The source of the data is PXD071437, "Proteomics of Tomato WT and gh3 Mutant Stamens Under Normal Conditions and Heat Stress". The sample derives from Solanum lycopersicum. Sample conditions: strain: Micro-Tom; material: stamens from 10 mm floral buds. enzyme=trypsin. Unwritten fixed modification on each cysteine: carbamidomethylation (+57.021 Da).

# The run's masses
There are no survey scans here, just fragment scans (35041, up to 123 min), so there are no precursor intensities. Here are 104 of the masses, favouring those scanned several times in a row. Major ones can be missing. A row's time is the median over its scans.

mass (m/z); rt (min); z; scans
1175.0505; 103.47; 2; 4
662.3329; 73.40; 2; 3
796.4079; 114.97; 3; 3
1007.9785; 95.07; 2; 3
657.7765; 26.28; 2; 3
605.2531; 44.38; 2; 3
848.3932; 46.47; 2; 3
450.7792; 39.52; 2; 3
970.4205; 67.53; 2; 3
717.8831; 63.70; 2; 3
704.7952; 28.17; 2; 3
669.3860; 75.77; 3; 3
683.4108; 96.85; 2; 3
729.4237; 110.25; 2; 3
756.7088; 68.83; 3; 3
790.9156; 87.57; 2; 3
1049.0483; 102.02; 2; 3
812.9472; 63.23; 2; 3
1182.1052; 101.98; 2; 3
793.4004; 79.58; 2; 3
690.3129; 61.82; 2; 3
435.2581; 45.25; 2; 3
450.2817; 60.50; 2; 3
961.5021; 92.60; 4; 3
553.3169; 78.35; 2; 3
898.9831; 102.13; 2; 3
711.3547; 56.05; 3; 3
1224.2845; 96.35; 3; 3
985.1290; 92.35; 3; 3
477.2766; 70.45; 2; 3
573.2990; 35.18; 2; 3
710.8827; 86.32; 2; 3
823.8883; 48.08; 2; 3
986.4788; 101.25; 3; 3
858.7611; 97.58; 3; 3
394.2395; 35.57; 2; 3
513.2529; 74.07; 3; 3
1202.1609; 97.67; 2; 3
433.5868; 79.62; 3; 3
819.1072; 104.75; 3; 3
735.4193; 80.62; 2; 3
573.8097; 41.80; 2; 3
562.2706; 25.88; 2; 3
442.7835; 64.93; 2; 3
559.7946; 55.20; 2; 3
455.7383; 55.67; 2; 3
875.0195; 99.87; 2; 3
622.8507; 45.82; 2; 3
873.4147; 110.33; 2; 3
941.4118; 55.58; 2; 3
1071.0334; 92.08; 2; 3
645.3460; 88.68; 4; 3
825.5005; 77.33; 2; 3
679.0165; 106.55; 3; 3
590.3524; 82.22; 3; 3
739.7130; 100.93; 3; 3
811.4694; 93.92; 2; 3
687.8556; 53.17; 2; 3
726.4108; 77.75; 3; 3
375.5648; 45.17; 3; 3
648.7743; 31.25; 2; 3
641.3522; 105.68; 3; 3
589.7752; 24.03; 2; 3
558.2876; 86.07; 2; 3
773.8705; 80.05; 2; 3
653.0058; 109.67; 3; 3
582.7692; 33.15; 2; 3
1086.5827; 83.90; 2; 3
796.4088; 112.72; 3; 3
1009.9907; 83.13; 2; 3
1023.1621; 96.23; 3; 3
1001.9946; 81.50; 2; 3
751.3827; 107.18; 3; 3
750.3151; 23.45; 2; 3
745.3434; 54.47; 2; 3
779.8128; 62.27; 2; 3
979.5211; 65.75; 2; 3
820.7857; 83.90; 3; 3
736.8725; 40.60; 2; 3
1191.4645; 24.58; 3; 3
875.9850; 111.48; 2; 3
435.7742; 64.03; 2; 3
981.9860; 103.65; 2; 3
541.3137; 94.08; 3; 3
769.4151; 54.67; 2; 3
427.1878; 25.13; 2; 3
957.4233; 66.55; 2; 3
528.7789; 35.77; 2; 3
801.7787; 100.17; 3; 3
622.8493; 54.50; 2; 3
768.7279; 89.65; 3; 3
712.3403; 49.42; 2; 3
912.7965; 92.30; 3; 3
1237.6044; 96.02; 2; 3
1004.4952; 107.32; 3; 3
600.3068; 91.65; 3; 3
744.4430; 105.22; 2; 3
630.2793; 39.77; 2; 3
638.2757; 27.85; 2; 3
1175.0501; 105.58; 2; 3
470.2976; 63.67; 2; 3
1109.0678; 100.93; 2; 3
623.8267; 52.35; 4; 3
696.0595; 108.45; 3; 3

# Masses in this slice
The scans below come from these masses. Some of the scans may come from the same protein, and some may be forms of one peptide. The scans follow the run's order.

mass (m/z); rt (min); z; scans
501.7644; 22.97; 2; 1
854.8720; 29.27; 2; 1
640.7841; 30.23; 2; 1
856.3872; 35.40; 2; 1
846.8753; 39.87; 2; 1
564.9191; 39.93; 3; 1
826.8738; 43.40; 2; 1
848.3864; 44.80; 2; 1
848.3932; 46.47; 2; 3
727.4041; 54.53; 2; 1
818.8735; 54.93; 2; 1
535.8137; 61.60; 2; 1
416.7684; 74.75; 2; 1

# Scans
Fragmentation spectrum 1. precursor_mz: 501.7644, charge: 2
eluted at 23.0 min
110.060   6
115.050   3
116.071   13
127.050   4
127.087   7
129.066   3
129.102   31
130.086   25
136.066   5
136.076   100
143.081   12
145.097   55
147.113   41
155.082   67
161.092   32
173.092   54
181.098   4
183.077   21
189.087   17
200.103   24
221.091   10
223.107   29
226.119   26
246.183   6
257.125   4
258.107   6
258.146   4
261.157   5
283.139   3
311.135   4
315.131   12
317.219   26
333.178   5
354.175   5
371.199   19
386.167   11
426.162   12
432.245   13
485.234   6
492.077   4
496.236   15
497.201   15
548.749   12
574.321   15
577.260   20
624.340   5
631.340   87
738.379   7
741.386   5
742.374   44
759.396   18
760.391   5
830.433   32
Suggested sequence: ATAQGAADAVK (confidence 0.99)
Peak labels: [(129.066, "int GA"), (129.102, "y1-18"), (130.086, "y1-17"), (143.081, "int AA"), (145.097, "a2"), (147.113, "y1"), (155.082, "b2-18"), (173.092, "b2"), (200.103, "int AQ"), (226.119, "b3-18"), (246.183, "y2"), (257.125, "int AQG"), (258.107, "int AAD"), (315.131, "int GAAD"), (317.219, "y3"), (354.175, "b4-18"), (371.199, "y8-18(2+)"), (432.245, "y4"), (574.321, "y6"), (631.340, "y7"), (741.386, "y8-18"), (742.374, "y8-17"), (759.396, "y8"), (830.433, "y9")]

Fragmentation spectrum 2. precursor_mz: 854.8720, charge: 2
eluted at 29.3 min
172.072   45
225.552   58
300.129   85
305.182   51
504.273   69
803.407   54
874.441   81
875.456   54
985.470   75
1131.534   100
Suggested sequence: GNQMM(ox)EQANNAAQSAK (confidence 0.75) / GNQM(ox)MEQANNAAQSAK (confidence 0.15)
Peak labels under the best match: [(172.072, "b2"), (300.129, "b3"), (305.182, "y3"), (504.273, "y5"), (803.407, "y8"), (874.441, "y9"), (985.470, "y10-17"), (1131.534, "y11")]

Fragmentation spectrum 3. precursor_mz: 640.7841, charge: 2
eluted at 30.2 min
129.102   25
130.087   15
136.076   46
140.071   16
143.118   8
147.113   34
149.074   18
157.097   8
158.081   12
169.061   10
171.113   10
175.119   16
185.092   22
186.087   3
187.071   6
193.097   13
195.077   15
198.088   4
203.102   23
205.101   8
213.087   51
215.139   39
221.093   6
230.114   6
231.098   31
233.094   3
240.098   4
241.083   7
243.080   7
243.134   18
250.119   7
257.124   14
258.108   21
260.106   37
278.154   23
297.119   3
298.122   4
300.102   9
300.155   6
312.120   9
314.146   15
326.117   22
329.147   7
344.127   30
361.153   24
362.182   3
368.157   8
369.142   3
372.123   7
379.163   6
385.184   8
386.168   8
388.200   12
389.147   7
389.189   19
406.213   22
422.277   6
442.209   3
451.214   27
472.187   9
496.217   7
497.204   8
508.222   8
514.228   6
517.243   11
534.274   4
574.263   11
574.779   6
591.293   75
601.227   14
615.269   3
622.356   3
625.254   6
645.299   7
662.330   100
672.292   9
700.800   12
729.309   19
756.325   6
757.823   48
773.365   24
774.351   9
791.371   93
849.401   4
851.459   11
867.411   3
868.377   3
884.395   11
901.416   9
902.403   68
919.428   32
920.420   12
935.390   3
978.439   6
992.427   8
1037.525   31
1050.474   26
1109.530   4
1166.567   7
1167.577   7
Suggested sequence: ETMQEAGQQMK (confidence 0.99)
Peak labels: [(129.102, "y1-18"), (130.087, "y1-17"), (147.113, "y1"), (186.087, "int GQ"), (203.102, "a2"), (205.101, "int TM-28"), (213.087, "b2-18"), (230.114, "int QE-28"), (231.098, "b2"), (233.094, "int TM"), (240.098, "int QE-18"), (257.124, "int QQ"), (258.108, "int QE"), (260.106, "int MQ"), (278.154, "y2"), (314.146, "int GQQ"), (329.147, "int QEA"), (344.127, "b3-18"), (361.153, "int TMQ"), (385.184, "int AGQQ"), (386.168, "int QEAG"), (388.200, "y3-18"), (389.147, "int MQE"), (389.189, "y3-17"), (406.213, "y3"), (451.214, "y8-18(2+)"), (472.187, "b4-18"), (517.243, "y4-17"), (534.274, "y4"), (574.263, "y5-17"), (591.293, "y5"), (601.227, "b5-18"), (645.299, "y6-17"), (662.330, "y6"), (773.365, "y7-18"), (774.351, "y7-17"), (791.371, "y7"), (901.416, "y8-18"), (902.403, "y8-17"), (919.428, "y8"), (1050.474, "y9")]
Likely interfering peptide: LEGETQEAFKK [z=2] - b2 243.134, b3 300.155, y3 422.277, y5 622.356, y7 851.459, y9 1037.525, y10 1166.567

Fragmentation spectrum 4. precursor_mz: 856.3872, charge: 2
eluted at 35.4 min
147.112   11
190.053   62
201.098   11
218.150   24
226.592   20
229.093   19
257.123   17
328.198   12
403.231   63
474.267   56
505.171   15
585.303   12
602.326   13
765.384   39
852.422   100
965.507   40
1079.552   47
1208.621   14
Suggested sequence: (ac)-M(ox)NNSQNISYQAGQAK (confidence 0.70) / (ac)-M(ox)NNSQNLSYQAGQAK (confidence 0.30)
Peak labels under the best match: [(147.112, "y1"), (190.053, "b1"), (201.098, "int NN-28"), (218.150, "y2"), (229.093, "int NN"), (257.123, "int QAG"), (328.198, "y3-18"), (403.231, "y4"), (474.267, "y5"), (505.171, "b4"), (585.303, "y6-17"), (602.326, "y6"), (765.384, "y7"), (852.422, "y8"), (965.507, "y9"), (1079.552, "y10")]

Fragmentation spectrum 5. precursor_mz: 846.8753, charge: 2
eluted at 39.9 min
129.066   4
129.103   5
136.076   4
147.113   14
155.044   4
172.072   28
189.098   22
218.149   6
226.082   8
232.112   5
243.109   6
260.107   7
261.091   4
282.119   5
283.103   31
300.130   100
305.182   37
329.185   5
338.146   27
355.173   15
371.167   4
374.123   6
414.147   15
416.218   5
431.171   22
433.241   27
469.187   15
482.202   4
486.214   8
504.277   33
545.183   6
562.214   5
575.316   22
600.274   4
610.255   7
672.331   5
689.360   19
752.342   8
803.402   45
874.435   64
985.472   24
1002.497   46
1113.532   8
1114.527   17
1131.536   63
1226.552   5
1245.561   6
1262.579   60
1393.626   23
Suggested sequence: GNQMMEQANNAAQSAK (confidence 0.99)
Peak labels: [(129.103, "y1-18"), (147.113, "y1"), (155.044, "b2-17"), (172.072, "b2"), (218.149, "y2"), (232.112, "int QM-28"), (243.109, "int NQ"), (260.107, "int QM"), (261.091, "int ME"), (282.119, "b3-18"), (283.103, "b3-17"), (300.130, "b3"), (305.182, "y3"), (371.167, "int ANNA"), (414.147, "b4-17"), (416.218, "y4-17"), (431.171, "b4"), (433.241, "y4"), (504.277, "y5"), (545.183, "b5-17"), (562.214, "b5"), (575.316, "y6"), (672.331, "y7-17"), (689.360, "y7"), (752.342, "y14-18(2+)"), (803.402, "y8"), (874.435, "y9"), (985.472, "y10-17"), (1002.497, "y10"), (1113.532, "y11-18"), (1131.536, "y11"), (1245.561, "y12-17"), (1262.579, "y12"), (1393.626, "y13")]

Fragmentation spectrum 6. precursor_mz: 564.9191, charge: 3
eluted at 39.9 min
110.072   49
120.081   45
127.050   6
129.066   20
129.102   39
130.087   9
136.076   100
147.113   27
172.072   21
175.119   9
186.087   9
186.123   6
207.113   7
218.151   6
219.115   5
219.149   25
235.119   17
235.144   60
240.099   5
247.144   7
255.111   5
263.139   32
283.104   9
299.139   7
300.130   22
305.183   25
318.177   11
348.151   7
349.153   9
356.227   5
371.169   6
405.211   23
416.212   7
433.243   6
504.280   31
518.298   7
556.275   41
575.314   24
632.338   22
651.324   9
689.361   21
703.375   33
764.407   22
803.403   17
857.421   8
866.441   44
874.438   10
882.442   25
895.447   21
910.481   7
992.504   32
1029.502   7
Same neutral mass as scan 5, in a different charge state and at about the same time. Shared peaks include that scan's y2, y3, y4, y5, y6, y7, y8 and y9.
Suggested sequence: GNQMMEQANNAAQSAK (confidence 0.99)
Peak labels: [(129.102, "y1-18"), (130.087, "y1-17"), (147.113, "y1"), (172.072, "b2"), (218.151, "y2"), (283.104, "b3-17"), (300.130, "b3"), (305.183, "y3"), (371.169, "int ANNA"), (416.212, "y4-17"), (433.243, "y4"), (504.280, "y5"), (575.314, "y6"), (689.361, "y7"), (803.403, "y8"), (857.421, "y9-17"), (874.438, "y9")]

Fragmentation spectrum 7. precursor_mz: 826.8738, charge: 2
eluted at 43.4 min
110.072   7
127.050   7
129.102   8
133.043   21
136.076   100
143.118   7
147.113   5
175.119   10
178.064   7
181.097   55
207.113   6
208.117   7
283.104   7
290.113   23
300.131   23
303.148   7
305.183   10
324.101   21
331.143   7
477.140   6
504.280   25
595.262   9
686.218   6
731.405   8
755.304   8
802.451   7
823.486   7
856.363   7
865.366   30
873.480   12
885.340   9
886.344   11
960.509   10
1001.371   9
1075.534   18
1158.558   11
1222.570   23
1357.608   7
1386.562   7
Suggested sequence: GNQMM(ox)DSAANIAQSAK (confidence 0.98)
Peak labels: [(129.102, "y1-18"), (147.113, "y1"), (283.104, "b3-17"), (300.131, "b3"), (305.183, "y3"), (504.280, "y5"), (731.405, "y7"), (802.451, "y8"), (873.480, "y9"), (960.509, "y10"), (1075.534, "y11"), (1222.570, "y12")]

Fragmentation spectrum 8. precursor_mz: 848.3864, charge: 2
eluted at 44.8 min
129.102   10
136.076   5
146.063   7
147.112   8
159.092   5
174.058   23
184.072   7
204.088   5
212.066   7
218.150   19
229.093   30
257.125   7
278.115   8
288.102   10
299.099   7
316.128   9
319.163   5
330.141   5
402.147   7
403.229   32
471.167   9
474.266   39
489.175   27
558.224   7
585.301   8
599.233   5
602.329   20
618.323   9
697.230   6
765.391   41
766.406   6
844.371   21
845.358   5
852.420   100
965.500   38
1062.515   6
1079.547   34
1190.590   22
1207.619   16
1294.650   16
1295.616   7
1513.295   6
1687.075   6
Suggested sequence: (ac)-MNNSQNISYQAGQAK (confidence 0.65) / (ac)-MNNSQNLSYQAGQAK (confidence 0.25)
Peak labels under the best match: [(129.102, "y1-18"), (136.076, "immonium Y"), (146.063, "a1"), (147.112, "y1"), (174.058, "b1"), (218.150, "y2"), (229.093, "int NN"), (257.125, "int QAG"), (288.102, "b2"), (316.128, "int NNS"), (330.141, "int NSQ"), (402.147, "b3"), (403.229, "y4"), (471.167, "b4-18"), (474.266, "y5"), (489.175, "b4"), (585.301, "y6-17"), (599.233, "b5-18"), (602.329, "y6"), (765.391, "y7"), (844.371, "b7"), (852.420, "y8"), (965.500, "y9"), (1062.515, "y10-17"), (1079.547, "y10"), (1190.590, "y11-17"), (1207.619, "y11"), (1294.650, "y12")]

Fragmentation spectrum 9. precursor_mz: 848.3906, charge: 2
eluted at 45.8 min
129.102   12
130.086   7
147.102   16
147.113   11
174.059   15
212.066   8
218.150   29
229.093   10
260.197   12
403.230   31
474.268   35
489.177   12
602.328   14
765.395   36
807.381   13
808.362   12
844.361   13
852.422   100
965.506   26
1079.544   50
Suggested sequence: (ac)-MNNSQNISYQAGQAK (confidence 0.70) / (ac)-MNNSQNLSYQAGQAK (confidence 0.30)
Peak labels under the best match: [(129.102, "y1-18"), (130.086, "y1-17"), (147.113, "y1"), (174.059, "b1"), (218.150, "y2"), (229.093, "int NN"), (403.230, "y4"), (474.268, "y5"), (489.177, "b4"), (602.328, "y6"), (765.395, "y7"), (844.361, "b7"), (852.422, "y8"), (965.506, "y9"), (1079.544, "y10")]

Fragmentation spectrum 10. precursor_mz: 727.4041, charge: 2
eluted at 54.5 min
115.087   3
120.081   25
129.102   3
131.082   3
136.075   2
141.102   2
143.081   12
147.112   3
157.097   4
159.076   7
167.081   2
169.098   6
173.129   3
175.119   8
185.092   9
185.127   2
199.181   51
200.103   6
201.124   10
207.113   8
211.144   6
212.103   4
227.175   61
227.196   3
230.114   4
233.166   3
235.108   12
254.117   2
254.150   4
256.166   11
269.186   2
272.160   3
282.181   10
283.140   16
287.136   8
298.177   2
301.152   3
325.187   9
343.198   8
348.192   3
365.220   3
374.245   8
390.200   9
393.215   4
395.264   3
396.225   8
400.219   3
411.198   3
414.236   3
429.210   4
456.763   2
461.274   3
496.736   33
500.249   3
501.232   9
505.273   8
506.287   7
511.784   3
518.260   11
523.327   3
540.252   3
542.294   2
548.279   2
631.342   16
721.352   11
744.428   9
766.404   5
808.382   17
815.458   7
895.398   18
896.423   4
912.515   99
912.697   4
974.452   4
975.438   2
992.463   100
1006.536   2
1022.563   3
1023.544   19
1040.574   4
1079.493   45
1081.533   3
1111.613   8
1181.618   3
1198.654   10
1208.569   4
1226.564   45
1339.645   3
Suggested sequence: AALSAQPALLQNEK (confidence 0.99)
Peak labels: [(115.087, "a2"), (129.102, "y1-18"), (143.081, "b2"), (147.112, "y1"), (254.150, "int ALS-18"), (256.166, "b3"), (272.160, "int ALS"), (282.181, "int PAL"), (287.136, "int SAQ"), (325.187, "b4-18"), (343.198, "b4"), (390.200, "y3"), (395.264, "int PALL"), (396.225, "b5-18"), (400.219, "int LSAQ"), (414.236, "b5"), (456.763, "y8(2+)"), (500.249, "y4-18"), (501.232, "y4-17"), (511.784, "y9-18(2+)"), (518.260, "y4"), (523.327, "int PALLQ"), (542.294, "b6"), (631.342, "y5"), (744.428, "y6"), (815.458, "y7"), (912.515, "y8"), (1022.563, "y9-18"), (1023.544, "y9-17"), (1040.574, "y9"), (1111.613, "y10"), (1181.618, "y11-17"), (1198.654, "y11")]
Likely interfering peptide: ILFSPSSSESAATR [z=2] - y1 175.119, b2 227.175, b3 374.245, b4 461.274, y5 505.273, y7 721.352, y8 808.382, y10 992.463, y11 1079.493, y12 1226.564, y13 1339.645

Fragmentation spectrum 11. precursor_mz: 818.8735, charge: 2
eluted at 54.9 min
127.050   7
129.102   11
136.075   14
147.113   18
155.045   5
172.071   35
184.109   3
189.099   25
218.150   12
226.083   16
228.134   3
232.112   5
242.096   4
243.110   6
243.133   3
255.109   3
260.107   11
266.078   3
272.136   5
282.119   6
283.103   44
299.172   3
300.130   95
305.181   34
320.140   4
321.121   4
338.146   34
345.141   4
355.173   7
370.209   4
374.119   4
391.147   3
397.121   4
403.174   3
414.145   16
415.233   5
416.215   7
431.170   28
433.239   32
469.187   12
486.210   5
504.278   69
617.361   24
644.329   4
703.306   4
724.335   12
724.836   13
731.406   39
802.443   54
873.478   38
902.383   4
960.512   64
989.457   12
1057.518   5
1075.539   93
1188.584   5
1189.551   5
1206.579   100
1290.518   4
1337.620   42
Compared with scan 7, the neutral mass is about 16.00 Da lighter. Recurring here: that scan's y1, y3, y5, y7, y8, y9, y10 and y11. Shifted by that mass: scan 7's y12 to 1206.579.
Suggested sequence: GNQMMDSAANIAQSAK (confidence 0.99)
Peak labels: [(129.102, "y1-18"), (147.113, "y1"), (155.045, "b2-17"), (172.071, "b2"), (218.150, "y2"), (228.134, "int NI"), (232.112, "int QM-28"), (243.110, "int NQ"), (260.107, "int QM"), (272.136, "a3"), (282.119, "b3-18"), (283.103, "b3-17"), (299.172, "int ANI"), (300.130, "b3"), (305.181, "y3"), (345.141, "int DSAA"), (370.209, "int AANI"), (391.147, "int QMM"), (403.174, "a4"), (414.145, "b4-17"), (415.233, "y4-18"), (416.215, "y4-17"), (431.170, "b4"), (433.239, "y4"), (504.278, "y5"), (617.361, "y6"), (724.335, "y14-18(2+)"), (724.836, "y14-17(2+)"), (731.406, "y7"), (802.443, "y8"), (873.478, "y9"), (960.512, "y10"), (1075.539, "y11"), (1189.551, "y12-17"), (1206.579, "y12"), (1337.620, "y13")]

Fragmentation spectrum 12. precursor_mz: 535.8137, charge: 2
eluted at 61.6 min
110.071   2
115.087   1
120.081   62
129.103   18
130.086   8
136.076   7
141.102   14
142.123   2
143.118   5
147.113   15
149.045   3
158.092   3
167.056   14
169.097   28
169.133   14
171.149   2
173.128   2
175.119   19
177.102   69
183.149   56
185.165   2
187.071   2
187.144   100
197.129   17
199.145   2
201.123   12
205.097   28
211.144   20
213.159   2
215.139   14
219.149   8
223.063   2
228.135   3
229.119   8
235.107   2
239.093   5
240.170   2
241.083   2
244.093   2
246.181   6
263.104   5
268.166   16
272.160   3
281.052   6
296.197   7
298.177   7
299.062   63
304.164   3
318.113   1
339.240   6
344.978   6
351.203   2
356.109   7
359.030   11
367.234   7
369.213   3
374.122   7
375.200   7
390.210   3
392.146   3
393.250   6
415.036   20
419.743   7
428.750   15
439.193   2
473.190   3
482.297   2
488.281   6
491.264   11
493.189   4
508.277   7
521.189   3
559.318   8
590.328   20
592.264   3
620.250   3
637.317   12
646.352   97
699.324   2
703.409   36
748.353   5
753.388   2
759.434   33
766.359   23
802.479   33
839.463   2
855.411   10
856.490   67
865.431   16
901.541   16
Suggested sequence: TIPLSAIAER (confidence 0.99)
Peak labels: [(158.092, "y1-17"), (175.119, "y1"), (187.144, "a2"), (197.129, "b2-18"), (215.139, "b2"), (272.160, "int LSA"), (298.177, "int PLS"), (304.164, "y2"), (369.213, "int PLSA"), (375.200, "y3"), (419.743, "y8-18(2+)"), (428.750, "y8(2+)"), (482.297, "int PLSAI"), (488.281, "y4"), (559.318, "y5"), (646.352, "y6"), (759.434, "y7"), (839.463, "y8-17"), (856.490, "y8")]
Likely interfering peptide: GFVEEDFVK [z=2] - y1 147.113, b2 205.097, y2 246.181, y3 393.250, y4 508.277, y5 637.317, y6 766.359, y7 865.431

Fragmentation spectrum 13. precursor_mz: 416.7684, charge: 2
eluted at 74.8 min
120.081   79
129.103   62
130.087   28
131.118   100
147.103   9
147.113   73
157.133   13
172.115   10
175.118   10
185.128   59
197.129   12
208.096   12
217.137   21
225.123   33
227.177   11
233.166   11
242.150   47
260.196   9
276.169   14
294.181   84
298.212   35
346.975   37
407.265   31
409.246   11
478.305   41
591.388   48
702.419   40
Suggested sequence: LQIALFK (confidence 0.99)
Peak labels: [(120.081, "immonium F"), (129.103, "y1-18"), (130.087, "y1-17"), (147.113, "y1"), (157.133, "int IA-28"), (185.128, "int IA"), (225.123, "b2-17"), (242.150, "b2"), (276.169, "y2-18"), (294.181, "y2"), (298.212, "int IAL"), (407.265, "y3"), (409.246, "b4-17"), (478.305, "y4"), (591.388, "y5"), (702.419, "y6-17")]

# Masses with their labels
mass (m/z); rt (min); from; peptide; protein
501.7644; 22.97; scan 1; ATAQGAADAVK; Stress-induced protein KIN2-like (A0A3Q7EZQ2)
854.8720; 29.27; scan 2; GNQMM(ox)EQANNAAQSAK (site uncertain); Stress-induced protein KIN2-like (A0A3Q7EZQ2)
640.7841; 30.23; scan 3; ETMQEAGQQMK; Stress-induced protein KIN2-like (A0A3Q7EZQ2)
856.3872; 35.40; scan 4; (ac)-M(ox)NNSQNISYQAGQAK (I or L uncertain); Stress-induced protein KIN2-like (A0A3Q7EZQ2)
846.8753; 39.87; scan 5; GNQMMEQANNAAQSAK; Stress-induced protein KIN2-like (A0A3Q7EZQ2)
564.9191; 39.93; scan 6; GNQMMEQANNAAQSAK; Stress-induced protein KIN2-like (A0A3Q7EZQ2)
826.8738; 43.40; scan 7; GNQMM(ox)DSAANIAQSAK; a variant or close relative of Stress-induced protein KIN2-like (A0A3Q7EZQ2)
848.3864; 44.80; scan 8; (ac)-MNNSQNISYQAGQAK (I or L uncertain); Stress-induced protein KIN2-like (A0A3Q7EZQ2)
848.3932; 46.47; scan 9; (ac)-MNNSQNISYQAGQAK (I or L uncertain); Stress-induced protein KIN2-like (A0A3Q7EZQ2)
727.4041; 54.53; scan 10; AALSAQPALLQNEK; PCI domain-containing protein (A0A3Q7J3F5)
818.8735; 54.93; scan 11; GNQMMDSAANIAQSAK; a variant or close relative of Stress-induced protein KIN2-like (A0A3Q7EZQ2)
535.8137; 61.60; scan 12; TIPLSAIAER; PCI domain-containing protein (A0A3Q7J3F5)
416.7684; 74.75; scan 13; LQIALFK; PCI domain-containing protein (A0A3Q7J3F5)

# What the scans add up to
- Scans 1, 2, 3, 4, 5, 6, 7, 8, 9 and 11: 5 peptides of Stress-induced protein KIN2-like (LOC101254756, A0A3Q7EZQ2) or of its close relatives.
- Scans 10, 12 and 13: 3 peptides of PCI domain-containing protein (LOC101264976, A0A3Q7J3F5). These scans cover residues 120-126, 262-275 and 299-308 of its 386 residues.